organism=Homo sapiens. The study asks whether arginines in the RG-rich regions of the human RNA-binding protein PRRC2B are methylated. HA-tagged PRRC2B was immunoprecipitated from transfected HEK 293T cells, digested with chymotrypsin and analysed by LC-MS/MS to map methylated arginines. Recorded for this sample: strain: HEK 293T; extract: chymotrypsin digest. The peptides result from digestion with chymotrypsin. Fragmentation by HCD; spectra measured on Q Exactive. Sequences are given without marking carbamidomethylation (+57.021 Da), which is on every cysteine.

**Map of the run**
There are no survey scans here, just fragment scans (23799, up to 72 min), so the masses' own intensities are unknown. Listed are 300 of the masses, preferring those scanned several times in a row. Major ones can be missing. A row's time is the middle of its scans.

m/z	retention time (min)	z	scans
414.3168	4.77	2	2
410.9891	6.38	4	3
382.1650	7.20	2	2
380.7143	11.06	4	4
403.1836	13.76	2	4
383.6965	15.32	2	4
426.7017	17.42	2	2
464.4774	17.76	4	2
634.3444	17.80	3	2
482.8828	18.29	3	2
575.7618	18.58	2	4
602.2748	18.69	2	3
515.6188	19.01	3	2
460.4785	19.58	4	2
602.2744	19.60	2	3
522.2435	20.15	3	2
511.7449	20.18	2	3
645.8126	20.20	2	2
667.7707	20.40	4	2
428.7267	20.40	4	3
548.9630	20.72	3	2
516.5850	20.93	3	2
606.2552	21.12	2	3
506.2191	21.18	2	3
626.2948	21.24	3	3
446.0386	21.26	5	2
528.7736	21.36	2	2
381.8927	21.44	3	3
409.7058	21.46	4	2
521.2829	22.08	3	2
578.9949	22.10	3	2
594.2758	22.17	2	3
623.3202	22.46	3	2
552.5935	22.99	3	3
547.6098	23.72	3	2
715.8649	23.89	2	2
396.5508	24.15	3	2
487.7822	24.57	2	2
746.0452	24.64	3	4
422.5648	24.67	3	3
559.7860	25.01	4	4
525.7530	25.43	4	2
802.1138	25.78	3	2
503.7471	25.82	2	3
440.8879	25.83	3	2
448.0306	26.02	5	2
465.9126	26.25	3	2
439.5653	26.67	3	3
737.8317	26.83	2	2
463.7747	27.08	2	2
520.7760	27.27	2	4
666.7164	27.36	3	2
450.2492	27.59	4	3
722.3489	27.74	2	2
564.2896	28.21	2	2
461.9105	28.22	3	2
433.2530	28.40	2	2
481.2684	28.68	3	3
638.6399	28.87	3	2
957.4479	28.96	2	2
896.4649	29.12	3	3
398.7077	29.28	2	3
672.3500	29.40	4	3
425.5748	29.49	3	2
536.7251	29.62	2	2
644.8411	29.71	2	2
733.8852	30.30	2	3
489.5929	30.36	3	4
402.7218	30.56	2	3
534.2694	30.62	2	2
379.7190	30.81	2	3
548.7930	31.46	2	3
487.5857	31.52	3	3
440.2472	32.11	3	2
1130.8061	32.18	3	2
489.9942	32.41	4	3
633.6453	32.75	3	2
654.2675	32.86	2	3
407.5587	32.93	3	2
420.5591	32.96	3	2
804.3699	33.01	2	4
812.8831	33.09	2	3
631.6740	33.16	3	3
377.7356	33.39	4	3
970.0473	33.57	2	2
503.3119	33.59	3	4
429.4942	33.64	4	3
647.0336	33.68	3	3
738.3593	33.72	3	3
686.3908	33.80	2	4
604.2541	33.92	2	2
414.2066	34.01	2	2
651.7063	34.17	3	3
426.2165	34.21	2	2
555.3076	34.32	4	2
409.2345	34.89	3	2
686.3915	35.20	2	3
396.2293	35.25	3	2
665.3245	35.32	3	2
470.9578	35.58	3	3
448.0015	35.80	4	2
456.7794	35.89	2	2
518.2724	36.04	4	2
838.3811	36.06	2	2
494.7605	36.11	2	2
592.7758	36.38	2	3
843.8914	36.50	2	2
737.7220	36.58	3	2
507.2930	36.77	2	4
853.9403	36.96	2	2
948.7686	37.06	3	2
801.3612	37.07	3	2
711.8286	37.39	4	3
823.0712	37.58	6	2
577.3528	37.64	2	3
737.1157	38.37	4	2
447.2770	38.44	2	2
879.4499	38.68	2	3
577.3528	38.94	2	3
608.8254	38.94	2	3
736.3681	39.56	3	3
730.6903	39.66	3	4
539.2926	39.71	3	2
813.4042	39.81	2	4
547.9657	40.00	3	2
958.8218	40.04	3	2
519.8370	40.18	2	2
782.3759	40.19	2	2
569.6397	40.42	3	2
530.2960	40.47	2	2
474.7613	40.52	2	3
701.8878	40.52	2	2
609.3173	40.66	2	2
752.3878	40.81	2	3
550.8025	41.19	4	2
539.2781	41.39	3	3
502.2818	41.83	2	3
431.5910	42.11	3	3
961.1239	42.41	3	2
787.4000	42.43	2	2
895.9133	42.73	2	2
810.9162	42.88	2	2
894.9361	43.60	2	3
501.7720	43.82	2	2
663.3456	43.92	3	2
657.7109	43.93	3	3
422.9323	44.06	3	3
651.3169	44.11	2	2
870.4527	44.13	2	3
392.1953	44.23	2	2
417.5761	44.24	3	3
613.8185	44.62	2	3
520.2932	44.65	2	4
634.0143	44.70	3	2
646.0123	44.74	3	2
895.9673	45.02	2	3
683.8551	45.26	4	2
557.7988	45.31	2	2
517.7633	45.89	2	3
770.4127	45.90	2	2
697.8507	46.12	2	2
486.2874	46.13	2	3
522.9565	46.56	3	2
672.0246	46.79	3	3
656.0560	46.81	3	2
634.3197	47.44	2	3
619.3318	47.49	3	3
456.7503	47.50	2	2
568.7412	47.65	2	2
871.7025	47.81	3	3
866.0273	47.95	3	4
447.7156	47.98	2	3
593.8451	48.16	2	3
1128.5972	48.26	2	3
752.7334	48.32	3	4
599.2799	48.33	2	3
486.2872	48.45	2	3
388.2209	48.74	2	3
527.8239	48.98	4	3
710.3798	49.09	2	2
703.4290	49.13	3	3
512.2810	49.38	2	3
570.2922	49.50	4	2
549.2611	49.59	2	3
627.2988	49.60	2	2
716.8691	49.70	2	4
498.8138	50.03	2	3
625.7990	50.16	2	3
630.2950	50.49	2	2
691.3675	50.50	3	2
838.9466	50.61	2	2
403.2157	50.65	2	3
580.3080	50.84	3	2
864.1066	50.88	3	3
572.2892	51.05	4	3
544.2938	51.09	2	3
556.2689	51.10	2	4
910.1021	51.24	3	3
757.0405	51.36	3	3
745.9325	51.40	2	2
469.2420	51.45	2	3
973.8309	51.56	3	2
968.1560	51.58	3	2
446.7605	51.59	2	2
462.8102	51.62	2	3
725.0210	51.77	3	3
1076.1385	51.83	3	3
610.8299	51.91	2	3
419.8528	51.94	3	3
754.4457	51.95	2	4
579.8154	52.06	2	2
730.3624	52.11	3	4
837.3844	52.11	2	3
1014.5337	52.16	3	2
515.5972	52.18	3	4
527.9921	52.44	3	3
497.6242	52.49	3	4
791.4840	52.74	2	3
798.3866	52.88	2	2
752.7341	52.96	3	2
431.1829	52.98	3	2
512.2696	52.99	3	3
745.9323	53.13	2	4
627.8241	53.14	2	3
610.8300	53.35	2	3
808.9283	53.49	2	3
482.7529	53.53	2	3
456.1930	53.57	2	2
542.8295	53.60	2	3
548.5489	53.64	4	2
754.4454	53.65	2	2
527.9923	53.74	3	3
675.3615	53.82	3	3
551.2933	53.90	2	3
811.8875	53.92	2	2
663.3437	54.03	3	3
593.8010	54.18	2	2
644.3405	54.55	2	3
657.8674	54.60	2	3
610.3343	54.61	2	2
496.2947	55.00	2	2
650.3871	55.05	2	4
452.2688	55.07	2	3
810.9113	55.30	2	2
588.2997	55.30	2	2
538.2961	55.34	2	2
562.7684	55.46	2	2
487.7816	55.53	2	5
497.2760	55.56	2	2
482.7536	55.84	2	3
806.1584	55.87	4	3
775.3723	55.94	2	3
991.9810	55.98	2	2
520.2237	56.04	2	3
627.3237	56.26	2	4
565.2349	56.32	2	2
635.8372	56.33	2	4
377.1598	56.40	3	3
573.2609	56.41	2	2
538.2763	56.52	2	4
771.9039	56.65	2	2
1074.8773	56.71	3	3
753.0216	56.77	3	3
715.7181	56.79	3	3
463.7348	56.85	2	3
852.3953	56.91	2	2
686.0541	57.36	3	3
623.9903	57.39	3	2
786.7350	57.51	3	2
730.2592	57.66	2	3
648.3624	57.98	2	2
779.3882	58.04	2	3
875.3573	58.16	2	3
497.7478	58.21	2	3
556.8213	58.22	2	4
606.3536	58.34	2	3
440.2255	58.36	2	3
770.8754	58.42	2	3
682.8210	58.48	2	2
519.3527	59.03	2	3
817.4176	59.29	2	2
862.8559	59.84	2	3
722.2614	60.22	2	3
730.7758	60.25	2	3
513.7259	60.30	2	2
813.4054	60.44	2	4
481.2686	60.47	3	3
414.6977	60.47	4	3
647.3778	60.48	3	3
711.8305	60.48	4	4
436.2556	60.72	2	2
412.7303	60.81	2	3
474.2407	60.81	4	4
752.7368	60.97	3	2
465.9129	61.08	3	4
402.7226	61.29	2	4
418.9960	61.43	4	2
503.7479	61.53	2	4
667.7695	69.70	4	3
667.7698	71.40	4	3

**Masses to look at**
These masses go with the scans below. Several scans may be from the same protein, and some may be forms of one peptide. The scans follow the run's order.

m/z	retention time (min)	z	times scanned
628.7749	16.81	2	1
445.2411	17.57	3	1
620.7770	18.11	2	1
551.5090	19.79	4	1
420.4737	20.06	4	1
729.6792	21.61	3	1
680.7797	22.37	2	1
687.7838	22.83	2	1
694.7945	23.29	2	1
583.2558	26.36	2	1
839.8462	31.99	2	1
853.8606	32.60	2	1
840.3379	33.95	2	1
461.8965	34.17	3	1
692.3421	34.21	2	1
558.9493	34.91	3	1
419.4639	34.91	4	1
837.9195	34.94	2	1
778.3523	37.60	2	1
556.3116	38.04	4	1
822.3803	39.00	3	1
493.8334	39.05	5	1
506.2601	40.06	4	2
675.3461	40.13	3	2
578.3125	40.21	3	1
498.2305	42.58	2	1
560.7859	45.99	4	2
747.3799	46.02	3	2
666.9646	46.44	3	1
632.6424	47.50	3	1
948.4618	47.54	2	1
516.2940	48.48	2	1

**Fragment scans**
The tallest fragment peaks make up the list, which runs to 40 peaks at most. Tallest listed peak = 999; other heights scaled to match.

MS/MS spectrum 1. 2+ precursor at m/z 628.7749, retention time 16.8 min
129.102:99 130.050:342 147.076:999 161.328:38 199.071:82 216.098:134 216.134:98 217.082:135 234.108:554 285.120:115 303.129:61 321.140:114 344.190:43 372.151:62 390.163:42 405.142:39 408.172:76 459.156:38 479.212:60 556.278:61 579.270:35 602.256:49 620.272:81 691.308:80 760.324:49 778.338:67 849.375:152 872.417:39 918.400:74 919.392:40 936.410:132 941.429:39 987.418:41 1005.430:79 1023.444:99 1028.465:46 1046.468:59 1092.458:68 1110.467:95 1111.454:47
Fragment ions: 147.076 -> y1 | 234.108 -> y2 | 321.140 -> y3 | 408.172 -> y4 | 479.212 -> y5 | 216.134 -> b2 | 344.190 -> b3 | 620.272 -> b5 | 691.308 -> b6 | 778.338 -> b7 | 849.375 -> b8 | 936.410 -> b9 | 1023.444 -> b10 | 1110.467 -> b11 | 130.050 -> y1-NH3 | 216.098 -> y2-H2O | 217.082 -> y2-NH3 | 303.129 -> y3-H2O | 390.163 -> y4-H2O | 602.256 -> b5-H2O | 760.324 -> b7-H2O | 918.400 -> b9-H2O | 1005.430 -> b10-H2O | 1046.468 -> b11-CH4SO | 1092.458 -> b11-H2O | 405.142 -> int QEM(+15.99)
Sequences that fit:
* SKQEM(+15.99)ASASSSQ, confident
Source protein: Heterogeneous nuclear ribonucleoprotein A1 (HNRNPA1, P09651) (or a close relative)

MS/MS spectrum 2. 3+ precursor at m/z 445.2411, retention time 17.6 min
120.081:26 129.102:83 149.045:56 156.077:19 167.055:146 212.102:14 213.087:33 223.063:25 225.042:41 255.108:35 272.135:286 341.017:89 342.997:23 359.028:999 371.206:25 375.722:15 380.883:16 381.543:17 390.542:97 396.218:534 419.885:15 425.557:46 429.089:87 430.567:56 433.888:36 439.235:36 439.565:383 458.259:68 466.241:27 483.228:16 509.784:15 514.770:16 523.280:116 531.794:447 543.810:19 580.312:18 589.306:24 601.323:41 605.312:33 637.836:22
Fragment ions: 466.241 -> y4 | 375.722 -> y6 2+ | 531.794 -> y9 2+ | 589.306 -> y10 2+ | 272.135 -> b2 | 483.228 -> b4 | 605.312 -> y5-NH3 | 523.280 -> y9-NH3 2+ | 255.108 -> b2-NH3 | 439.235 -> precursor-H2O 3+ | 439.565 -> precursor-NH3 3+ | 120.081 -> immonium F
Sequences that fit:
* RDPNTKRSRGF, confident
Source protein: Heterogeneous nuclear ribonucleoprotein A1 (HNRNPA1, P09651) (or a close relative)

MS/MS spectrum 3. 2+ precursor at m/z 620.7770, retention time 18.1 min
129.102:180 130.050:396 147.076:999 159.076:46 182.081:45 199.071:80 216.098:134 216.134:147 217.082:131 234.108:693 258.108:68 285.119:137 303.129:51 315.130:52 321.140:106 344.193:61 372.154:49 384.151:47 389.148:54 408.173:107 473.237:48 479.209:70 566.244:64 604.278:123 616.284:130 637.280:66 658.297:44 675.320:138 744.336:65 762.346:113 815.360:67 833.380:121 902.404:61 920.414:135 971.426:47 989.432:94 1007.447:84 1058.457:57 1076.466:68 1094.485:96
Compared with scan 1, this peptide measures about 16.00 Da lighter. Shared peaks include that scan's b2, b3, y1, y2, y3, y4 and y5. Moved by the same mass: scan 1's b5 to 604.278, b6 to 675.320, b7 to 762.346, b8 to 833.380, b9 to 920.414.
Fragment ions: 147.076 -> y1 | 234.108 -> y2 | 321.140 -> y3 | 408.173 -> y4 | 479.209 -> y5 | 566.244 -> y6 | 637.280 -> y7 | 216.134 -> b2 | 344.193 -> b3 | 473.237 -> b4 | 604.278 -> b5 | 675.320 -> b6 | 762.346 -> b7 | 833.380 -> b8 | 920.414 -> b9 | 1007.447 -> b10 | 1094.485 -> b11 | 130.050 -> y1-NH3 | 216.098 -> y2-H2O | 217.082 -> y2-NH3 | 303.129 -> y3-H2O | 744.336 -> b7-H2O | 902.404 -> b9-H2O | 989.432 -> b10-H2O | 1076.466 -> b11-H2O | 159.076 -> int AS | 258.108 -> int QE | 389.148 -> int QEM
Sequences that fit:
* SKQEMASASSSQ, confident
Source protein: Heterogeneous nuclear ribonucleoprotein A1 (HNRNPA1, P09651) (or a close relative)

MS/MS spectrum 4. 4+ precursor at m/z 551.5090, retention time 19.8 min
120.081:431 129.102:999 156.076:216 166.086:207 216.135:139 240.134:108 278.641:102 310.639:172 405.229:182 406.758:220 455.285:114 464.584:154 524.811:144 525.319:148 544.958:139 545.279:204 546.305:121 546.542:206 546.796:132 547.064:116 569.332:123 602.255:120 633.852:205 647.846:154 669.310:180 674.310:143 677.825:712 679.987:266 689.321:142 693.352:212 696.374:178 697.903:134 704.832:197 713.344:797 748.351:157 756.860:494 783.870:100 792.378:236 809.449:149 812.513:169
Fragment ions: 166.086 -> y1 | 677.825 -> y13 2+ | 713.344 -> y14 2+ | 756.860 -> y15 2+ | 792.378 -> y16 2+ | 216.135 -> b2 | 310.639 -> b5 2+ | 679.987 -> b20 3+ | 669.310 -> y13-NH3 2+ | 704.832 -> y14-NH3 2+ | 748.351 -> y15-NH3 2+ | 783.870 -> y16-NH3 2+ | 602.255 -> b5-H2O | 120.081 -> immonium F
Sequences that fit:
* SKQEM(+15.99)ASASSSQR(+28.03)GRSGSGNF, unlikely
* SKQEM(+15.99)ASASSSQRGR(+28.03)SGSGNF, unlikely
Too few site-determining ions to place the modification firmly.
Source protein: Heterogeneous nuclear ribonucleoprotein A1 (HNRNPA1, P09651) (or a close relative), if the peptide is right

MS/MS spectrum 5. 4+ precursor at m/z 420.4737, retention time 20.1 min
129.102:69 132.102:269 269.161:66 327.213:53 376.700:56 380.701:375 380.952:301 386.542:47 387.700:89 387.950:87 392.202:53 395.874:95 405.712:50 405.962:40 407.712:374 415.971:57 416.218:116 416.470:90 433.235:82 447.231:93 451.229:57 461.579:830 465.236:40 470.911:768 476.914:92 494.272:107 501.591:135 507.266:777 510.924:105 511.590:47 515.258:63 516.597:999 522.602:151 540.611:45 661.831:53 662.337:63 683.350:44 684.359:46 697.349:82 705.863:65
Fragment ions: 132.102 -> y1 | 269.161 -> y2 | 494.272 -> y5 | 433.235 -> y8 2+ | 327.213 -> b3 | 407.712 -> b7 2+ | 451.229 -> b8 2+ | 515.258 -> b9 2+ | 395.874 -> b10 3+ | 447.231 -> b12 3+ | 705.863 -> b13 2+ | 470.911 -> b13 3+ | 516.597 -> b14 3+ | 661.831 -> b12-NH3 2+ | 697.349 -> b13-NH3 2+ | 415.971 -> precursor-H2O 4+ | 416.218 -> precursor-NH3 4+ | 416.470 -> precursor-NH3 4+ 13C | 662.337 -> b12-NH3 2+ 13C
Sequences that fit:
* RAVSREDSQRPGAHL, confident
Source protein: Heterogeneous nuclear ribonucleoprotein A1 (HNRNPA1, P09651) (or a close relative)

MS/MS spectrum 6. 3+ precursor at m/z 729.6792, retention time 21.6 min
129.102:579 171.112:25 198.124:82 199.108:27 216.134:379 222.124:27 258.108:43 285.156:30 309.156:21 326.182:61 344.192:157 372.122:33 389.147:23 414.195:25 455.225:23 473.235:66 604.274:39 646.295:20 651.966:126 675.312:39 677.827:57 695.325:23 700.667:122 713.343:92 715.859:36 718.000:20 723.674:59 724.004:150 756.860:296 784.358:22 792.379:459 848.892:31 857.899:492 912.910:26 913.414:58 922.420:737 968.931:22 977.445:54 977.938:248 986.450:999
Fragment ions: 677.827 -> y13 2+ | 713.343 -> y14 2+ | 756.860 -> y15 2+ | 792.379 -> y16 2+ | 857.899 -> y17 2+ | 922.420 -> y18 2+ | 986.450 -> y19 2+ | 700.667 -> y20 3+ | 216.134 -> b2 | 344.192 -> b3 | 473.235 -> b4 | 604.274 -> b5 | 675.312 -> b6 | 848.892 -> y17-H2O 2+ | 913.414 -> y18-H2O 2+ | 977.445 -> y19-H2O 2+ | 977.938 -> y19-NH3 2+ | 198.124 -> b2-H2O | 199.108 -> b2-NH3 | 326.182 -> b3-H2O | 455.225 -> b4-H2O | 695.325 -> b13-NH3 2+ | 723.674 -> precursor-H2O 3+ | 724.004 -> precursor-NH3 3+ | 258.108 -> int QE | 389.147 -> int QEM
Sequences that fit:
* SKQEMASASSSQR(+28.03)GRSGSGNF, unlikely
* SKQEMASASSSQRGR(+28.03)SGSGNF, unlikely
Too few site-determining ions to place the modification firmly.
Source protein: Heterogeneous nuclear ribonucleoprotein A1 (HNRNPA1, P09651) (or a close relative), if the peptide is right

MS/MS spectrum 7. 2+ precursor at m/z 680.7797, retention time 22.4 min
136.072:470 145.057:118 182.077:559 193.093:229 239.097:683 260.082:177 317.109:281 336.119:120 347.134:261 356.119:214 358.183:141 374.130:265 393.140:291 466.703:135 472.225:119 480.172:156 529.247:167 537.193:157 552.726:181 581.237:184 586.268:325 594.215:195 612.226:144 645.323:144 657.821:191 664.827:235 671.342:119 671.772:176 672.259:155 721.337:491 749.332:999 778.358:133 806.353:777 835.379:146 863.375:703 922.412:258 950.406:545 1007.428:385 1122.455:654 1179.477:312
Fragment ions: 612.226 -> y7 | 358.183 -> b4 | 472.225 -> b6 | 529.247 -> b7 | 586.268 -> b8 | 749.332 -> b9 | 806.353 -> b10 | 863.375 -> b11 | 950.406 -> b12 | 1007.428 -> b13 | 1122.455 -> b14 | 1179.477 -> b15 | 336.119 -> y3-H2O | 393.140 -> y4-H2O | 480.172 -> y5-H2O | 537.193 -> y6-H2O | 594.215 -> y7-H2O | 466.703 -> b12-H2O 2+ | 552.726 -> b14-H2O 2+ | 581.237 -> b15-H2O 2+ | 721.337 -> a9 | 778.358 -> a10 | 835.379 -> a11 | 922.412 -> a12 | 671.772 -> precursor-H2O 2+ | 672.259 -> precursor-NH3 2+ | 317.109 -> int GSGD
Sequences that fit:
* GGSRGGGGYGGSGDGY, confident
Source protein: Heterogeneous nuclear ribonucleoprotein A1 (HNRNPA1, P09651) (or a close relative)

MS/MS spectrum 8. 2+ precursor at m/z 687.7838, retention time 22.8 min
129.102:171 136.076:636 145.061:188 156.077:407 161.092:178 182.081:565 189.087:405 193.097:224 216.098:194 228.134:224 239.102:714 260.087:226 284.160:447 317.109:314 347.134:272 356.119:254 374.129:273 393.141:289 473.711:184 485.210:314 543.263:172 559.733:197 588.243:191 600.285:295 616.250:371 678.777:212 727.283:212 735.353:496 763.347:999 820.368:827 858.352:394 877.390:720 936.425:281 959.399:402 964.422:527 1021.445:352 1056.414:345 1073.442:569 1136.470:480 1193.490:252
Against scan 7, the neutral mass is about 14.01 Da heavier. Shifted by that mass: that scan's b7 to 543.263, b8 to 600.285, b9 to 763.347, b10 to 820.368, b11 to 877.390.
Fragment ions: 182.081 -> y1 | 239.102 -> y2 | 543.263 -> b7 | 600.285 -> b8 | 763.347 -> b9 | 820.368 -> b10 | 877.390 -> b11 | 964.422 -> b12 | 1021.445 -> b13 | 1136.470 -> b14 | 1193.490 -> b15 | 393.141 -> y4-H2O | 473.711 -> b12-H2O 2+ | 559.733 -> b14-H2O 2+ | 588.243 -> b15-H2O 2+ | 735.353 -> a9 | 936.425 -> a12 | 678.777 -> precursor-H2O 2+ | 145.061 -> int GS | 260.087 -> int SGD | 317.109 -> int GSGD | 136.076 -> immonium Y
Sequences that fit:
* GGSR(+14.02)GGGGYGGSGDGY, likely
Source protein: Heterogeneous nuclear ribonucleoprotein A1 (HNRNPA1, P09651) (or a close relative), if the peptide is right

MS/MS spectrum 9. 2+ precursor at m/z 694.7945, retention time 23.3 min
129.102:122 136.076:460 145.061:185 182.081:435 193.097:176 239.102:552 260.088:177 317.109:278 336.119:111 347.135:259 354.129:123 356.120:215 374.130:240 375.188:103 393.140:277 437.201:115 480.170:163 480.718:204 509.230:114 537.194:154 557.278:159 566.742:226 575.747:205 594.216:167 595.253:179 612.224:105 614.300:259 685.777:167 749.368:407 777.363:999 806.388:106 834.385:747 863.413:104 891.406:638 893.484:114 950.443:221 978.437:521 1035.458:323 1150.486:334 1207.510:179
Relative to scan 7, this peptide measures about 28.03 Da heavier. The peaks in common include that scan's y7. Moved by the same mass: scan 7's b7 to 557.278, b8 to 614.300, b9 to 777.363, b10 to 834.385, b11 to 891.406.
Fragment ions: 182.081 -> y1 | 239.102 -> y2 | 354.129 -> y3 | 612.224 -> y7 | 557.278 -> b7 | 614.300 -> b8 | 777.363 -> b9 | 834.385 -> b10 | 891.406 -> b11 | 978.437 -> b12 | 1035.458 -> b13 | 1150.486 -> b14 | 575.747 -> b14 2+ | 1207.510 -> b15 | 336.119 -> y3-H2O | 393.140 -> y4-H2O | 480.170 -> y5-H2O | 537.194 -> y6-H2O | 594.216 -> y7-H2O | 437.201 -> b11-H2O 2+ | 480.718 -> b12-H2O 2+ | 509.230 -> b13-H2O 2+ | 566.742 -> b14-H2O 2+ | 595.253 -> b15-H2O 2+ | 749.368 -> a9 | 806.388 -> a10 | 863.413 -> a11 | 950.443 -> a12 | 145.061 -> int GS | 260.088 -> int SGD | 317.109 -> int GSGD | 136.076 -> immonium Y
Sequences that fit:
* GGSR(+28.03)GGGGYGGSGDGY, likely
Source protein: Heterogeneous nuclear ribonucleoprotein A1 (HNRNPA1, P09651) (or a close relative), if the peptide is right

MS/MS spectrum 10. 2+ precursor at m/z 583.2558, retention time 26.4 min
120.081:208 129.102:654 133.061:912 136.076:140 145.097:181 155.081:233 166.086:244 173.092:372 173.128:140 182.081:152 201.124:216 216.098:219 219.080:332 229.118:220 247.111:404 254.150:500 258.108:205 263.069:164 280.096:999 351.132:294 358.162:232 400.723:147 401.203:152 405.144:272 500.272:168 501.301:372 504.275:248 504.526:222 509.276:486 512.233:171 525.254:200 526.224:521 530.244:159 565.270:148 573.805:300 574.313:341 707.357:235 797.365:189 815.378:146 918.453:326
Fragment ions: 133.061 -> y1 | 280.096 -> y2 | 351.132 -> y3 | 173.092 -> b2 | 401.203 -> b4 | 530.244 -> b5 | 815.378 -> b8 | 216.098 -> y2-CH4SO | 263.069 -> y2-NH3 | 405.144 -> y4-NH3 | 155.081 -> b2-H2O | 254.150 -> b3-H2O | 512.233 -> b5-H2O | 797.365 -> b8-H2O | 145.097 -> a2 | 173.128 -> int TV-CO | 201.124 -> int TV | 219.080 -> int AM(+15.99) | 229.118 -> int VE | 258.108 -> int DAA | 358.162 -> int VEE
Sequences that fit:
* ATVEEVDAAM(+15.99)N, confident
Source protein: Heterogeneous nuclear ribonucleoprotein A1 (HNRNPA1, P09651) (or a close relative)

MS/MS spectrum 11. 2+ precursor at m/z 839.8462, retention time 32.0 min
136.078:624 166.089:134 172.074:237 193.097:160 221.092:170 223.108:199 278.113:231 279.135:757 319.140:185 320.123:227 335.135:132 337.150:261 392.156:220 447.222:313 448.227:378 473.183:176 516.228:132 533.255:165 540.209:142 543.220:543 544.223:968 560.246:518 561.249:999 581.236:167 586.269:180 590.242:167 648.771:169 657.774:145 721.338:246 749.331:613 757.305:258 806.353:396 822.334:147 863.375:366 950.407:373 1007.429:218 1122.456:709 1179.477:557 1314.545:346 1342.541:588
Against scan 7, this peptide measures about 318.13 Da heavier. Shared peaks include that scan's b8, b9, b10, b11, b12, b13, b14 and b15.
Fragment ions: 166.089 -> y1 | 223.108 -> y2 | 337.150 -> y3 | 586.269 -> b8 | 749.331 -> b9 | 806.353 -> b10 | 863.375 -> b11 | 950.407 -> b12 | 1007.429 -> b13 | 1122.456 -> b14 | 1179.477 -> b15 | 590.242 -> b15 2+ | 1342.541 -> b16 | 757.305 -> b18 2+ | 319.140 -> y3-H2O | 320.123 -> y3-NH3 | 540.209 -> y5-NH3 | 581.236 -> b15-H2O 2+ | 721.338 -> a9 | 1314.545 -> a16 | 193.097 -> int GY-CO | 221.092 -> int GY | 278.113 -> int YN | 335.135 -> int GYN | 392.156 -> int GYNG | 136.078 -> immonium Y
Sequences that fit:
* GGSRGGGGYGGSGDGYNGF, confident
Source protein: Heterogeneous nuclear ribonucleoprotein A1 (HNRNPA1, P09651) (or a close relative)

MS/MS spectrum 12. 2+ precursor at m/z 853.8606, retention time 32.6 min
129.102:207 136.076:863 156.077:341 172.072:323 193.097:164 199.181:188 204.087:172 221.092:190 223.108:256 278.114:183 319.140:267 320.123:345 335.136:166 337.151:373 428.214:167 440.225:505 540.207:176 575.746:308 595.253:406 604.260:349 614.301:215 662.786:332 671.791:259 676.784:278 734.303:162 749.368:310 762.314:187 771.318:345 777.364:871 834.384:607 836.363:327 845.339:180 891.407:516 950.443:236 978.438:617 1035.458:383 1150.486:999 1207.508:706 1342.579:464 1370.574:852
Relative to scan 11, this peptide measures about 28.03 Da heavier. Shared peaks include that scan's y2 and y3. Shifted by that mass: scan 11's b8 to 614.301, b9 to 777.364, b10 to 834.384, b11 to 891.407, b12 to 978.438.
Fragment ions: 223.108 -> y2 | 337.151 -> y3 | 614.301 -> b8 | 777.364 -> b9 | 834.384 -> b10 | 891.407 -> b11 | 978.438 -> b12 | 1035.458 -> b13 | 1150.486 -> b14 | 575.746 -> b14 2+ | 1207.508 -> b15 | 604.260 -> b15 2+ | 1370.574 -> b16 | 771.318 -> b18 2+ | 319.140 -> y3-H2O | 320.123 -> y3-NH3 | 540.207 -> y5-NH3 | 595.253 -> b15-H2O 2+ | 676.784 -> b16-H2O 2+ | 734.303 -> b17-NH3 2+ | 762.314 -> b18-H2O 2+ | 749.368 -> a9 | 950.443 -> a12 | 1342.579 -> a16 | 172.072 -> int NG | 193.097 -> int GY-CO | 221.092 -> int GY | 278.114 -> int YN | 335.136 -> int GYN | 136.076 -> immonium Y
Sequences that fit:
* GGSR(+28.03)GGGGYGGSGDGYNGF, likely
Source protein: Heterogeneous nuclear ribonucleoprotein A1 (HNRNPA1, P09651) (or a close relative), if the peptide is right

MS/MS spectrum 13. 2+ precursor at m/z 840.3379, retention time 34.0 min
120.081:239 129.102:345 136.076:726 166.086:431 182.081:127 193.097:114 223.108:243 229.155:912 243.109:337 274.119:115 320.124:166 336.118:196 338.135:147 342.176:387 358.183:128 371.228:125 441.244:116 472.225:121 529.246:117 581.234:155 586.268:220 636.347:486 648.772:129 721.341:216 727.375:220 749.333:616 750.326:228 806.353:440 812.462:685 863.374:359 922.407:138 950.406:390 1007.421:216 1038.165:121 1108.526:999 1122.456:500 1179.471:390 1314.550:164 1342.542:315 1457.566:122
Relative to scan 11, the neutral mass is about 0.98 Da heavier. Recurring here: that scan's b11, b12, b13, b14, b15, b16, y1 and y2. Moved by the same mass: scan 11's y3 to 338.135.
Fragment ions: 166.086 -> y1 | 223.108 -> y2 | 338.135 -> y3 | 358.183 -> b4 | 472.225 -> b6 | 529.246 -> b7 | 586.268 -> b8 | 749.333 -> b9 | 806.353 -> b10 | 863.374 -> b11 | 950.406 -> b12 | 1007.421 -> b13 | 1122.456 -> b14 | 1179.471 -> b15 | 1342.542 -> b16 | 1457.566 -> b17 | 320.124 -> y3-H2O | 581.234 -> b15-H2O 2+ | 721.341 -> a9 | 922.407 -> a12 | 1314.550 -> a16 | 336.118 -> int DGY | 120.081 -> immonium F | 136.076 -> immonium Y
Sequences that fit:
* GGSRGGGGYGGSGDGYN(+0.98)GF, confident
Source protein: Heterogeneous nuclear ribonucleoprotein A1 (HNRNPA1, P09651) (or a close relative)

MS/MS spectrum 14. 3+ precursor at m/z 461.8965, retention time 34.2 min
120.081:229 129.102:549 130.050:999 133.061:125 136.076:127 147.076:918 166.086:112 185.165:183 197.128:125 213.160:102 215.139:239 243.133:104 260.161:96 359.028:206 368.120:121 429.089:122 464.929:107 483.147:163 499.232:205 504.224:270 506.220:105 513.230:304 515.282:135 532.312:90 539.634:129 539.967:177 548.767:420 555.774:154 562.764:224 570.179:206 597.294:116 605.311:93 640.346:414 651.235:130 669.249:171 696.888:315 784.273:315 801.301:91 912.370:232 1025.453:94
Fragment ions: 147.076 -> y1 | 260.161 -> y2 | 368.120 -> b3 | 483.147 -> b4 | 570.179 -> b5 | 669.249 -> b6 | 784.273 -> b7 | 912.370 -> b8 | 1025.453 -> b9 | 513.230 -> b9 2+ | 562.764 -> b10 2+ | 130.050 -> y1-NH3 | 243.133 -> y2-NH3 | 651.235 -> b6-H2O | 504.224 -> b9-H2O 2+ | 185.165 -> int IV-CO | 213.160 -> int IV
Sequences that fit:
* DDHDSVDKIVIQ, confident
Source protein: Heterogeneous nuclear ribonucleoprotein A1 (HNRNPA1, P09651) (or a close relative)

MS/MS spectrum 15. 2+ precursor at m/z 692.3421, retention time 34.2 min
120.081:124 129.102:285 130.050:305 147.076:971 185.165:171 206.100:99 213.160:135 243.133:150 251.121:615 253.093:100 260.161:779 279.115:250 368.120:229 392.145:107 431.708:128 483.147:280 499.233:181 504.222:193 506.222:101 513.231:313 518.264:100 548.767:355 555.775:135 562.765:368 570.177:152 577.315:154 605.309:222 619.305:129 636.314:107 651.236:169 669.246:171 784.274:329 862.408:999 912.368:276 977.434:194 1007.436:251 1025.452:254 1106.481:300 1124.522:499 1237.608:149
The same neutral mass as scan 14, at another charge and at about the same time. Recurring here: that scan's b6, b7, b8, b9, b9 2+, b10 2+, y1 and y2.
Fragment ions: 147.076 -> y1 | 260.161 -> y2 | 577.315 -> y10 2+ | 368.120 -> b3 | 483.147 -> b4 | 570.177 -> b5 | 669.246 -> b6 | 784.274 -> b7 | 912.368 -> b8 | 1025.452 -> b9 | 513.231 -> b9 2+ | 1124.522 -> b10 | 562.765 -> b10 2+ | 1237.608 -> b11 | 619.305 -> b11 2+ | 130.050 -> y1-NH3 | 243.133 -> y2-NH3 | 651.236 -> b6-H2O | 1007.436 -> b9-H2O | 504.222 -> b9-H2O 2+ | 185.165 -> int IV-CO | 213.160 -> int IV | 253.093 -> int DH
Sequences that fit:
* DDHDSVDKIVIQ, confident
Source protein: Heterogeneous nuclear ribonucleoprotein A1 (HNRNPA1, P09651) (or a close relative)

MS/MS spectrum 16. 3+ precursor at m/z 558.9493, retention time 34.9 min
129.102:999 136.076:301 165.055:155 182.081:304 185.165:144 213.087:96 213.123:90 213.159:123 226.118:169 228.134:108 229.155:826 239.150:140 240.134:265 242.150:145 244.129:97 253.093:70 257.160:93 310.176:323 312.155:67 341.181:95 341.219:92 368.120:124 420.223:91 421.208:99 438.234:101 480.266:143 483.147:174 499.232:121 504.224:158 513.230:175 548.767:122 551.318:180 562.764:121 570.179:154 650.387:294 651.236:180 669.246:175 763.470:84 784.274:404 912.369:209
Relative to scan 15, the neutral mass is about 291.16 Da heavier. The peaks in common include scan 15's b3, b4, b5, b6, b7, b8, b9 2+ and b10 2+. Moved by the same mass: scan 15's y1 to 438.234 (y3 here), y2 to 551.318 (y4 here).
Fragment ions: 182.081 -> y1 | 310.176 -> y2 | 438.234 -> y3 | 551.318 -> y4 | 650.387 -> y5 | 763.470 -> y6 | 368.120 -> b3 | 483.147 -> b4 | 570.179 -> b5 | 669.246 -> b6 | 784.274 -> b7 | 912.369 -> b8 | 513.230 -> b9 2+ | 562.764 -> b10 2+ | 420.223 -> y3-H2O | 421.208 -> y3-NH3 | 651.236 -> b6-H2O | 504.224 -> b9-H2O 2+ | 185.165 -> int IV-CO | 213.159 -> int IV | 242.150 -> int IQ | 244.129 -> int DK | 253.093 -> int DH | 257.160 -> int QK | 341.219 -> int VIQ | 136.076 -> immonium Y
Sequences that fit:
* DDHDSVDKIVIQKY, confident
Source protein: Heterogeneous nuclear ribonucleoprotein A1 (HNRNPA1, P09651) (or a close relative)

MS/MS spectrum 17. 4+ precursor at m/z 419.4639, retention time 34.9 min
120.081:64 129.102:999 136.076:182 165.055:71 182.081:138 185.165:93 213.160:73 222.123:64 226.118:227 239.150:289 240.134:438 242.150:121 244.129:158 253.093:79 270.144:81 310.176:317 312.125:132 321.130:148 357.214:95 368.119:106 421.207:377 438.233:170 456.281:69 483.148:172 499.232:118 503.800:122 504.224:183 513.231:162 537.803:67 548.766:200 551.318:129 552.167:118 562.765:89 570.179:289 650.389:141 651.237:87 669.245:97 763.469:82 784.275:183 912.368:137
Same neutral mass as scan 16, at another charge and at about the same time. Recurring here: that scan's b9 2+, b10 2+, y1, y2, y3, y4, y5 and y6.
Fragment ions: 182.081 -> y1 | 310.176 -> y2 | 438.233 -> y3 | 551.318 -> y4 | 650.389 -> y5 | 763.469 -> y6 | 503.800 -> y8 2+ | 368.119 -> b3 | 483.148 -> b4 | 570.179 -> b5 | 669.245 -> b6 | 784.275 -> b7 | 912.368 -> b8 | 513.231 -> b9 2+ | 562.765 -> b10 2+ | 421.207 -> y3-NH3 | 552.167 -> b5-H2O | 651.237 -> b6-H2O | 504.224 -> b9-H2O 2+ | 185.165 -> int IV-CO | 213.160 -> int IV | 242.150 -> int IQ | 244.129 -> int DK | 253.093 -> int DH | 357.214 -> int DKI | 456.281 -> int VDKI | 136.076 -> immonium Y
Sequences that fit:
* DDHDSVDKIVIQKY, confident
Source protein: Heterogeneous nuclear ribonucleoprotein A1 (HNRNPA1, P09651) (or a close relative)

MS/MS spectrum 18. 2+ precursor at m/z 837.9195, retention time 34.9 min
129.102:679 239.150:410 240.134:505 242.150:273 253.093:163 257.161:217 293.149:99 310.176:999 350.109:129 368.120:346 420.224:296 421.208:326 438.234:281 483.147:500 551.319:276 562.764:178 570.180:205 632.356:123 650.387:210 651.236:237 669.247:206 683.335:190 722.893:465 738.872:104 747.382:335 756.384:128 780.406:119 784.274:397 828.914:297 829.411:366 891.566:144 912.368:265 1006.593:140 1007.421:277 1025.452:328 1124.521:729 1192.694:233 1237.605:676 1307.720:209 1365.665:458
Same neutral mass as scan 16, in a different charge state and at about the same time. Shared peaks include that scan's b6, b7, b8, b10 2+, y2, y3, y4 and y5.
Fragment ions: 310.176 -> y2 | 438.234 -> y3 | 551.319 -> y4 | 650.387 -> y5 | 891.566 -> y7 | 1006.593 -> y8 | 1192.694 -> y10 | 1307.720 -> y11 | 722.893 -> y12 2+ | 780.406 -> y13 2+ | 368.120 -> b3 | 483.147 -> b4 | 570.180 -> b5 | 669.247 -> b6 | 784.274 -> b7 | 912.368 -> b8 | 1025.452 -> b9 | 1124.521 -> b10 | 562.764 -> b10 2+ | 1237.605 -> b11 | 1365.665 -> b12 | 683.335 -> b12 2+ | 747.382 -> b13 2+ | 293.149 -> y2-NH3 | 420.224 -> y3-H2O | 421.208 -> y3-NH3 | 350.109 -> b3-H2O | 651.236 -> b6-H2O | 738.872 -> b13-NH3 2+ | 828.914 -> precursor-H2O 2+ | 829.411 -> precursor-NH3 2+ | 242.150 -> int IQ | 253.093 -> int DH | 257.161 -> int QK
Sequences that fit:
* DDHDSVDKIVIQKY, confident
Source protein: Heterogeneous nuclear ribonucleoprotein A1 (HNRNPA1, P09651) (or a close relative)

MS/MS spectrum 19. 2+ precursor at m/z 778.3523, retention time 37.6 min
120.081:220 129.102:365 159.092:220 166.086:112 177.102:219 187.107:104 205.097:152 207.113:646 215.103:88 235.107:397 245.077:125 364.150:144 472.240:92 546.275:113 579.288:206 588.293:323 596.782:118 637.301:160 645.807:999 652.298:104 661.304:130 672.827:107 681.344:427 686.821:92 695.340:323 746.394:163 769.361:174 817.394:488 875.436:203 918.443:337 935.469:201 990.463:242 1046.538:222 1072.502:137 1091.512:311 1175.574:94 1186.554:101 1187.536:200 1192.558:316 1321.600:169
Fragment ions: 166.086 -> y1 | 546.275 -> y4 | 746.394 -> y6 | 875.436 -> y7 | 990.463 -> y8 | 1091.512 -> y9 | 1192.558 -> y10 | 596.782 -> y10 2+ | 1321.600 -> y11 | 661.304 -> y11 2+ | 235.107 -> b2 | 364.150 -> b3 | 652.298 -> y11-H2O 2+ | 207.113 -> a2 | 120.081 -> immonium F
Sequences that fit:
* SFETTDESLRSHF, confident
Source protein: Heterogeneous nuclear ribonucleoprotein A1 (HNRNPA1, P09651) (or a close relative)

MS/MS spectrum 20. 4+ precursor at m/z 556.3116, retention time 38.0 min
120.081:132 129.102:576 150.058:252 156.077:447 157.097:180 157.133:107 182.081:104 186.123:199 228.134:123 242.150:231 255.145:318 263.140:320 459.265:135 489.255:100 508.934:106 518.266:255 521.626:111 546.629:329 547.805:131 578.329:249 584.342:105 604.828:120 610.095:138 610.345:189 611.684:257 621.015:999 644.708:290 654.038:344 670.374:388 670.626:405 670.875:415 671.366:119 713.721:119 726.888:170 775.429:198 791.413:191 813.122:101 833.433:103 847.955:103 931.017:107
Fragment ions: 604.828 -> y11 2+ | 726.888 -> y13 2+ | 791.413 -> y14 2+ | 847.955 -> y15 2+ | 186.123 -> b2 | 120.081 -> immonium F
Sequences that fit:
* GKIEVIEIMTDRGSGKKRGF at M+1, probable
Source protein: Heterogeneous nuclear ribonucleoprotein A1 (HNRNPA1, P09651) (or a close relative)

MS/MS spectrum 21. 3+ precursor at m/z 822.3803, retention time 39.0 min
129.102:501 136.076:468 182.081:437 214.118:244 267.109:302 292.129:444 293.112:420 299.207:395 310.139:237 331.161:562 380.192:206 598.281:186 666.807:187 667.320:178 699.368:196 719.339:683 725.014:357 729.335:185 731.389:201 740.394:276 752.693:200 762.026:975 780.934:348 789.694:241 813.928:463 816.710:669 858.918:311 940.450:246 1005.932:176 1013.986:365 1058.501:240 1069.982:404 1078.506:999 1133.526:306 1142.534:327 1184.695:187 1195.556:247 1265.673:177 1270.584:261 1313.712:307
Fragment ions: 182.081 -> y1 | 310.139 -> y2 | 1133.526 -> y8 | 1270.584 -> y9 | 1005.932 -> y15 2+ | 1069.982 -> y16 2+ | 214.118 -> b3 | 699.368 -> b7 | 1058.501 -> b10 | 1195.556 -> b11 | 598.281 -> b11 2+ | 666.807 -> b12 2+ | 858.918 -> b15 2+ | 940.450 -> b16 2+ | 1013.986 -> b17 2+ | 1078.506 -> b18 2+ | 1142.534 -> b19 2+ | 292.129 -> y2-H2O | 293.112 -> y2-NH3 | 129.102 -> a2 | 816.710 -> precursor-NH3 3+ | 267.109 -> int EH | 299.207 -> int GIK | 136.076 -> immonium Y
Sequences that fit:
* VGGIKEDTEEHHLRDYFEQY, confident
Source protein: Heterogeneous nuclear ribonucleoprotein A1 (HNRNPA1, P09651) (or a close relative)

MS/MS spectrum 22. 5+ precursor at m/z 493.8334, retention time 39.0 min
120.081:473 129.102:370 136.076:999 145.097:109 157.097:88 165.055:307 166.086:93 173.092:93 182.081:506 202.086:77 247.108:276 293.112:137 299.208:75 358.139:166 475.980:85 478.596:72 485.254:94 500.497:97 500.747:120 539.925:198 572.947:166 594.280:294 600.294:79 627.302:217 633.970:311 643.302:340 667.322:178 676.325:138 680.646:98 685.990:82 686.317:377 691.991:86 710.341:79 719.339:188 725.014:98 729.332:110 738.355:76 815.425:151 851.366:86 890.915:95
Fragment ions: 182.081 -> y1 | 157.097 -> b2 | 572.947 -> b15 3+ | 627.302 -> b16 3+ | 676.325 -> b17 3+ | 719.339 -> b18 3+ | 293.112 -> y2-NH3 | 129.102 -> a2 | 299.208 -> int GIK | 120.081 -> immonium F | 136.076 -> immonium Y
Sequences that fit:
* VGGIKEDTEEHHLRDYFEQY, probable
Source protein: Heterogeneous nuclear ribonucleoprotein A1 (HNRNPA1, P09651) (or a close relative)

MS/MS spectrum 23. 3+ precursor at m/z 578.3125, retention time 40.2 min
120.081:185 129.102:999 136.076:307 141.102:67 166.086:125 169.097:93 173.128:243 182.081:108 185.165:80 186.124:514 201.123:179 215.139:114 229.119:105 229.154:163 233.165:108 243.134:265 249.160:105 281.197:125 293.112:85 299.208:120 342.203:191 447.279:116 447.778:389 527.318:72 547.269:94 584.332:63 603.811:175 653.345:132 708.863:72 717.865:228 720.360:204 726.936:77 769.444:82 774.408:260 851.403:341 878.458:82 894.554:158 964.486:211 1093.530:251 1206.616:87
Fragment ions: 720.360 -> y7 | 851.403 -> y8 | 964.486 -> y9 | 1093.530 -> y10 | 547.269 -> y10 2+ | 1206.616 -> y11 | 603.811 -> y11 2+ | 653.345 -> y12 2+ | 717.865 -> y13 2+ | 774.408 -> y14 2+ | 186.124 -> b2 | 299.208 -> b3 | 527.318 -> b5 | 769.444 -> b7 | 129.102 -> y1-H2O | 166.086 -> y4-NH3 2+ | 708.863 -> y13-H2O 2+ | 169.097 -> b2-NH3 | 281.197 -> b3-H2O | 141.102 -> b3-H2O 2+ | 201.123 -> int EV-CO | 215.139 -> int IE-CO | 229.119 -> int EV | 243.134 -> int IE | 342.203 -> int IEV
Sequences that fit:
* GKIEVIEIMTDRGSGK, confident
Source protein: Heterogeneous nuclear ribonucleoprotein A1 (HNRNPA1, P09651) (or a close relative)

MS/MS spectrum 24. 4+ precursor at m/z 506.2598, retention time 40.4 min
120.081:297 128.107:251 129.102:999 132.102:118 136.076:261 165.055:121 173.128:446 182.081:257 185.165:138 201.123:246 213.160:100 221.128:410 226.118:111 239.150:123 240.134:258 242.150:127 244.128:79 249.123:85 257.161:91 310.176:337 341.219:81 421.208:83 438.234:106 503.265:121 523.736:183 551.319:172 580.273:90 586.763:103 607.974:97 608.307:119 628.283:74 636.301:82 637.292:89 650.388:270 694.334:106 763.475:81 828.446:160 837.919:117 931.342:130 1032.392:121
Against scan 17, this peptide measures about 347.18 Da heavier. The peaks in common include that scan's y1, y2, y3, y4, y5 and y6.
Fragment ions: 182.081 -> y1 | 310.176 -> y2 | 438.234 -> y3 | 551.319 -> y4 | 650.388 -> y5 | 763.475 -> y6 | 837.919 -> y14 2+ | 607.974 -> y15 3+ | 201.123 -> b2 | 421.208 -> y3-NH3 | 173.128 -> a2 | 341.219 -> int VIQ | 120.081 -> immonium F | 136.076 -> immonium Y | 608.307 -> y15 3+ 13C
Sequences that fit:
* VTFDDHDSVDKIVIQKY, confident
Source protein: Heterogeneous nuclear ribonucleoprotein A1 (HNRNPA1, P09651) (or a close relative)

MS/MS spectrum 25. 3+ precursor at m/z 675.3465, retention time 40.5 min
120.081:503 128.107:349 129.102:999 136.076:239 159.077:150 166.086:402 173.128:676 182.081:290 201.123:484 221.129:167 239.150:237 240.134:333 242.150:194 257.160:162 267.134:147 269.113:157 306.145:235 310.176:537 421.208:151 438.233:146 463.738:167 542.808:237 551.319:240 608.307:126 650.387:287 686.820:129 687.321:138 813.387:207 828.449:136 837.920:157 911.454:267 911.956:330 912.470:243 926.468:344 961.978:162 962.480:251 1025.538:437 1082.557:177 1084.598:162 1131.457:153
Fragment ions: 182.081 -> y1 | 310.176 -> y2 | 438.233 -> y3 | 551.319 -> y4 | 650.387 -> y5 | 837.920 -> y14 2+ | 911.454 -> y15 2+ | 961.978 -> y16 2+ | 201.123 -> b2 | 1131.457 -> b10 | 686.820 -> b12 2+ | 421.208 -> y3-NH3 | 912.470 -> b16-NH3 2+ | 173.128 -> a2 | 242.150 -> int IQ | 257.160 -> int QK | 120.081 -> immonium F | 136.076 -> immonium Y | 687.321 -> b12 2+ 13C | 911.956 -> y15 2+ 13C | 962.480 -> y16 2+ 13C
Sequences that fit:
* VTFDDHDSVDKIVIQKY at M+2, confident
Source protein: Heterogeneous nuclear ribonucleoprotein A1 (HNRNPA1, P09651) (or a close relative)

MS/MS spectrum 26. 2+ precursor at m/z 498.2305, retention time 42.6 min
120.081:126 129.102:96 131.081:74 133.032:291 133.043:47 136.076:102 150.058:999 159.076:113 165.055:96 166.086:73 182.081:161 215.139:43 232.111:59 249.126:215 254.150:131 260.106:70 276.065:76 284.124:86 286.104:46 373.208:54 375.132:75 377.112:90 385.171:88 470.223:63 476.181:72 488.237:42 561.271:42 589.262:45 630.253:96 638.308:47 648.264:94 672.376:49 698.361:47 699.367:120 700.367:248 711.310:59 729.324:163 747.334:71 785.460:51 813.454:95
Fragment ions: 150.058 -> y1 | 249.126 -> y2 | 159.076 -> b2 | 373.208 -> b4 | 488.237 -> b5 | 648.264 -> b6 | 747.334 -> b7 | 254.150 -> b3-H2O | 470.223 -> b5-H2O | 630.253 -> b6-H2O | 729.324 -> b7-H2O | 131.081 -> a2 | 215.139 -> int TL | 232.111 -> int CV-CO | 260.106 -> int CV | 276.065 -> int DC | 375.132 -> int DCV | 377.112 -> int TDC | 476.181 -> int TDCV | 133.043 -> immonium C(cam)
Sequences that fit:
* GTLTDCVVM, confident
Source protein: Heterogeneous nuclear ribonucleoprotein A1 (HNRNPA1, P09651) (or a close relative)

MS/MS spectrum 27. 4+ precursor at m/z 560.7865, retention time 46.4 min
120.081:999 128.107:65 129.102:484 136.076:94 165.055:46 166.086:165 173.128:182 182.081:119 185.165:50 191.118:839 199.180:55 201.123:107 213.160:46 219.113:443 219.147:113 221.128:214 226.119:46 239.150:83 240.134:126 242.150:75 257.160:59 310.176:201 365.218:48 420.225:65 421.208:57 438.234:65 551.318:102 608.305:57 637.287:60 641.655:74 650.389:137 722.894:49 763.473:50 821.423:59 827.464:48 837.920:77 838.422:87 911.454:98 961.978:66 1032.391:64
Against scan 24, this peptide measures about 218.11 Da heavier. The peaks in common include that scan's y1, y2, y3, y4, y5, y6 and y14 2+.
Fragment ions: 182.081 -> y1 | 310.176 -> y2 | 438.234 -> y3 | 551.318 -> y4 | 650.389 -> y5 | 763.473 -> y6 | 722.894 -> y12 2+ | 837.920 -> y14 2+ | 911.454 -> y15 2+ | 961.978 -> y16 2+ | 641.655 -> y16 3+ | 219.113 -> b2 | 420.225 -> y3-H2O | 421.208 -> y3-NH3 | 191.118 -> a2 | 173.128 -> int VT-CO | 185.165 -> int IV-CO | 201.123 -> int VT | 213.160 -> int IV | 242.150 -> int IQ | 257.160 -> int QK | 120.081 -> immonium F | 136.076 -> immonium Y | 838.422 -> y14 2+ 13C
Sequences that fit:
* AFVTFDDHDSVDKIVIQKY, confident
Source protein: Heterogeneous nuclear ribonucleoprotein A1 (HNRNPA1, P09651) (or a close relative)

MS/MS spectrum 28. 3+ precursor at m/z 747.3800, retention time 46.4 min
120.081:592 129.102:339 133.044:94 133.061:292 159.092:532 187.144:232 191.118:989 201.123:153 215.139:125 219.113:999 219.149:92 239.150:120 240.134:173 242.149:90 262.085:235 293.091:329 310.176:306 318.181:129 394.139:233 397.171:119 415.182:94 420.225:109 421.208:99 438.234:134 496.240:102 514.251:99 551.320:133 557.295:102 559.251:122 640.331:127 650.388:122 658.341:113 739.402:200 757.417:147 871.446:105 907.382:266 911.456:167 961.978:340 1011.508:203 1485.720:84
Same neutral mass as scan 27, at another charge and at about the same time. Recurring here: scan 27's b2, y2, y3, y4, y5, y15 2+ and y16 2+.
Fragment ions: 310.176 -> y2 | 438.234 -> y3 | 551.320 -> y4 | 650.388 -> y5 | 911.456 -> y15 2+ | 961.978 -> y16 2+ | 1011.508 -> y17 2+ | 219.113 -> b2 | 318.181 -> b3 | 420.225 -> y3-H2O | 421.208 -> y3-NH3 | 191.118 -> a2 | 201.123 -> int VT | 242.149 -> int IQ | 120.081 -> immonium F
Sequences that fit:
* AFVTFDDHDSVDKIVIQKY, probable
Source protein: Heterogeneous nuclear ribonucleoprotein A1 (HNRNPA1, P09651) (or a close relative)

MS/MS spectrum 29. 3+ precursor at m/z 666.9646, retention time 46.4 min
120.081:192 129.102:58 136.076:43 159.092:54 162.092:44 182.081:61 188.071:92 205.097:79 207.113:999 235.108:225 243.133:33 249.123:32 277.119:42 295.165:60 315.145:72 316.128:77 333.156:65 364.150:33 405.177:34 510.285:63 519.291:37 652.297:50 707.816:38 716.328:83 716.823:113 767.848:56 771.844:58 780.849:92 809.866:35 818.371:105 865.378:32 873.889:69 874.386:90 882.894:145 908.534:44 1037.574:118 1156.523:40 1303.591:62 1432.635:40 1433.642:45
Relative to scan 19, this peptide measures about 443.18 Da heavier. Shared peaks include scan 19's b2 and b3. Shifted by that mass, divided by the ion's charge: that scan's y8 to 1433.642 (y11 here), y10 2+ to 818.371 (y13 2+ here), y11 2+ to 882.894 (y14 2+ here).
Fragment ions: 205.097 -> y1 | 333.156 -> y2 | 1433.642 -> y11 | 767.848 -> y12 2+ | 818.371 -> y13 2+ | 882.894 -> y14 2+ | 235.108 -> b2 | 364.150 -> b3 | 315.145 -> y2-H2O | 316.128 -> y2-NH3 | 809.866 -> y13-NH3 2+ | 873.889 -> y14-H2O 2+ | 874.386 -> y14-NH3 2+ | 207.113 -> a2 | 249.123 -> int FE-CO | 277.119 -> int FE | 405.177 -> int FEQ | 120.081 -> immonium F | 159.092 -> immonium W
Sequences that fit:
* SFETTDESLRSHFEQW, probable
Source protein: Heterogeneous nuclear ribonucleoprotein A1 (HNRNPA1, P09651) (or a close relative)

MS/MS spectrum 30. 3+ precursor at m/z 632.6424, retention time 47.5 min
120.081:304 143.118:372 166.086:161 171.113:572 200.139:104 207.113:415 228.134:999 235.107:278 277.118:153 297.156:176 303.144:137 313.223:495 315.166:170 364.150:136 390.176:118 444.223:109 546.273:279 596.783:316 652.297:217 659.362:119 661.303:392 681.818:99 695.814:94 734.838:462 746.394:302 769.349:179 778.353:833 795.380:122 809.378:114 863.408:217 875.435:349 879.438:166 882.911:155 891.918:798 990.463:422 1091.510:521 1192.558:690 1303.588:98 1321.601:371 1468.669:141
Relative to scan 19, this peptide measures about 340.22 Da heavier. Shared peaks include scan 19's y6, y7, y8, y9, y10, y10 2+, y11 and y11 2+.
Fragment ions: 166.086 -> y1 | 303.144 -> y2 | 390.176 -> y3 | 546.273 -> y4 | 659.362 -> y5 | 746.394 -> y6 | 875.435 -> y7 | 990.463 -> y8 | 1091.510 -> y9 | 1192.558 -> y10 | 596.783 -> y10 2+ | 1321.601 -> y11 | 661.303 -> y11 2+ | 1468.669 -> y12 | 734.838 -> y12 2+ | 778.353 -> y13 2+ | 863.408 -> y15 2+ | 891.918 -> y16 2+ | 171.113 -> b2 | 228.134 -> b3 | 1303.588 -> y11-H2O | 652.297 -> y11-H2O 2+ | 769.349 -> y13-H2O 2+ | 882.911 -> y16-H2O 2+ | 143.118 -> a2 | 200.139 -> a3 | 207.113 -> int SF-CO | 235.107 -> int SF | 277.118 -> int FE | 315.166 -> int GGLS | 364.150 -> int SFE | 120.081 -> immonium F
Sequences that fit:
* IGGLSFETTDESLRSHF, confident
Source protein: Heterogeneous nuclear ribonucleoprotein A1 (HNRNPA1, P09651) (or a close relative)

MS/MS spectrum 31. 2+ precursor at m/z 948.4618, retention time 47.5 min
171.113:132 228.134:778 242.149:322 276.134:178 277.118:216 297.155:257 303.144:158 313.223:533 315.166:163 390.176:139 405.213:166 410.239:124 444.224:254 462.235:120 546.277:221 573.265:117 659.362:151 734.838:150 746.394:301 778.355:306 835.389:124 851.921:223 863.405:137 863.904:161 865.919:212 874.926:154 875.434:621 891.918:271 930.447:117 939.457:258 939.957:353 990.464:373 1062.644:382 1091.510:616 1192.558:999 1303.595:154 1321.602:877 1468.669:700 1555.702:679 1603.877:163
The same neutral mass as scan 30, in a different charge state and at about the same time. Shared peaks include scan 30's y9, y10, y11, y12, y12 2+, y13 2+, y15 2+ and y16 2+.
Fragment ions: 303.144 -> y2 | 390.176 -> y3 | 546.277 -> y4 | 659.362 -> y5 | 746.394 -> y6 | 875.434 -> y7 | 990.464 -> y8 | 1091.510 -> y9 | 1192.558 -> y10 | 1321.602 -> y11 | 1468.669 -> y12 | 734.838 -> y12 2+ | 1555.702 -> y13 | 778.355 -> y13 2+ | 863.405 -> y15 2+ | 891.918 -> y16 2+ | 171.113 -> b2 | 228.134 -> b3 | 865.919 -> b16 2+ | 1303.595 -> y11-H2O | 410.239 -> b5-H2O | 939.457 -> precursor-H2O 2+ | 277.118 -> int FE | 315.166 -> int GGLS | 405.213 -> int GLSF | 863.904 -> y15 2+ 13C | 939.957 -> precursor-H2O 2+ 13C
Sequences that fit:
* IGGLSFETTDESLRSHF, confident
Source protein: Heterogeneous nuclear ribonucleoprotein A1 (HNRNPA1, P09651) (or a close relative)

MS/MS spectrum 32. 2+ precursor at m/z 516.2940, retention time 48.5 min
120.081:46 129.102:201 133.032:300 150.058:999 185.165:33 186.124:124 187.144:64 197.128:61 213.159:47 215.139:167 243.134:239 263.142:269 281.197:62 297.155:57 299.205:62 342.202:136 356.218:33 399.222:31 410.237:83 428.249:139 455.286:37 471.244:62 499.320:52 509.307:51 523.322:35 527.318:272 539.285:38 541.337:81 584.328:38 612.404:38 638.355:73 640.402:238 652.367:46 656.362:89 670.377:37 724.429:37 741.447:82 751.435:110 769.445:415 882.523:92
Compared with scan 23, the neutral mass is about 701.34 Da lighter. Recurring here: scan 23's b2, b3, b5 and b7. Shifted by that mass: scan 23's y8 to 150.058 (y1 here), y9 to 263.142 (y2 here).
Fragment ions: 150.058 -> y1 | 263.142 -> y2 | 186.124 -> b2 | 299.205 -> b3 | 428.249 -> b4 | 527.318 -> b5 | 640.402 -> b6 | 769.445 -> b7 | 882.523 -> b8 | 281.197 -> b3-H2O | 410.237 -> b4-H2O | 509.307 -> b5-H2O | 751.435 -> b7-H2O | 499.320 -> a5 | 612.404 -> a6 | 741.447 -> a7 | 185.165 -> int VI-CO | 213.159 -> int VI | 215.139 -> int IE-CO | 243.134 -> int IE | 342.202 -> int IEV | 356.218 -> int IEI | 455.286 -> int IEVI | 471.244 -> int EVIE
Sequences that fit:
* GKIEVIEIM, confident
Source protein: Heterogeneous nuclear ribonucleoprotein A1 (HNRNPA1, P09651) (or a close relative)

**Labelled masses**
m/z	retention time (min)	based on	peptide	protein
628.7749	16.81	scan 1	SKQEM(+15.99)ASASSSQ	HNRNPA1 (or a close relative)
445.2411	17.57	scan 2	RDPNTKRSRGF	HNRNPA1 (or a close relative)
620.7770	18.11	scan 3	SKQEMASASSSQ	HNRNPA1 (or a close relative)
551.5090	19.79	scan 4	SKQEM(+15.99)ASASSSQR(+28.03)GRSGSGNF (only a guess)	HNRNPA1 (or a close relative), if the peptide is right
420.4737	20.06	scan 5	RAVSREDSQRPGAHL	HNRNPA1 (or a close relative)
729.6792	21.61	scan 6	SKQEMASASSSQR(+28.03)GRSGSGNF (only a guess)	HNRNPA1 (or a close relative), if the peptide is right
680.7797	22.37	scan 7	GGSRGGGGYGGSGDGY	HNRNPA1 (or a close relative)
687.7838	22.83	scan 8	GGSR(+14.02)GGGGYGGSGDGY (uncertain)	HNRNPA1 (or a close relative), if the peptide is right
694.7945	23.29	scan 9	GGSR(+28.03)GGGGYGGSGDGY (uncertain)	HNRNPA1 (or a close relative), if the peptide is right
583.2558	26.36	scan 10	ATVEEVDAAM(+15.99)N	HNRNPA1 (or a close relative)
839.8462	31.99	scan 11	GGSRGGGGYGGSGDGYNGF	HNRNPA1 (or a close relative)
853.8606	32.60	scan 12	GGSR(+28.03)GGGGYGGSGDGYNGF (uncertain)	HNRNPA1 (or a close relative), if the peptide is right
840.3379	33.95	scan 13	GGSRGGGGYGGSGDGYN(+0.98)GF	HNRNPA1 (or a close relative)
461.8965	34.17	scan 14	DDHDSVDKIVIQ	HNRNPA1 (or a close relative)
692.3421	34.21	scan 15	DDHDSVDKIVIQ	HNRNPA1 (or a close relative)
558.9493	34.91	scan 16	DDHDSVDKIVIQKY	HNRNPA1 (or a close relative)
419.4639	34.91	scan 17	DDHDSVDKIVIQKY	HNRNPA1 (or a close relative)
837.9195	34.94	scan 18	DDHDSVDKIVIQKY	HNRNPA1 (or a close relative)
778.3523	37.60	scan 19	SFETTDESLRSHF	HNRNPA1 (or a close relative)
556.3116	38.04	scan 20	GKIEVIEIMTDRGSGKKRGF at M+1	HNRNPA1 (or a close relative)
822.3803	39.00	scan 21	VGGIKEDTEEHHLRDYFEQY	HNRNPA1 (or a close relative)
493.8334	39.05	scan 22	VGGIKEDTEEHHLRDYFEQY	HNRNPA1 (or a close relative)
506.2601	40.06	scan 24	VTFDDHDSVDKIVIQKY	HNRNPA1 (or a close relative)
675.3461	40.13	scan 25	VTFDDHDSVDKIVIQKY at M+2	HNRNPA1 (or a close relative)
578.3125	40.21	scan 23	GKIEVIEIMTDRGSGK	HNRNPA1 (or a close relative)
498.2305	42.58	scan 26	GTLTDCVVM	HNRNPA1 (or a close relative)
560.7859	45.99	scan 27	AFVTFDDHDSVDKIVIQKY	HNRNPA1 (or a close relative)
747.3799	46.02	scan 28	AFVTFDDHDSVDKIVIQKY	HNRNPA1 (or a close relative)
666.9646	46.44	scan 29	SFETTDESLRSHFEQW	HNRNPA1 (or a close relative)
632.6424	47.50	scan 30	IGGLSFETTDESLRSHF	HNRNPA1 (or a close relative)
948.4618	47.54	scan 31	IGGLSFETTDESLRSHF	HNRNPA1 (or a close relative)
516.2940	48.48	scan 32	GKIEVIEIM	HNRNPA1 (or a close relative)

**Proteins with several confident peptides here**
- Scans 1, 2, 3, 5, 7, 10, 11, 13, 14, 15, 16, 17, 18, 19, 20, 21, 22, 23, 24, 25, 26, 27, 28, 29, 30, 31 and 32: 18 peptides of Heterogeneous nuclear ribonucleoprotein A1 (HNRNPA1, P09651). These scans cover residues 18-57, 63-73, 88-102, 109-167, 182-193 and 229-247 of its 372 residues. Each could also come from a close relative. Scans 4, 6, 8, 9 and 12 may belong here too.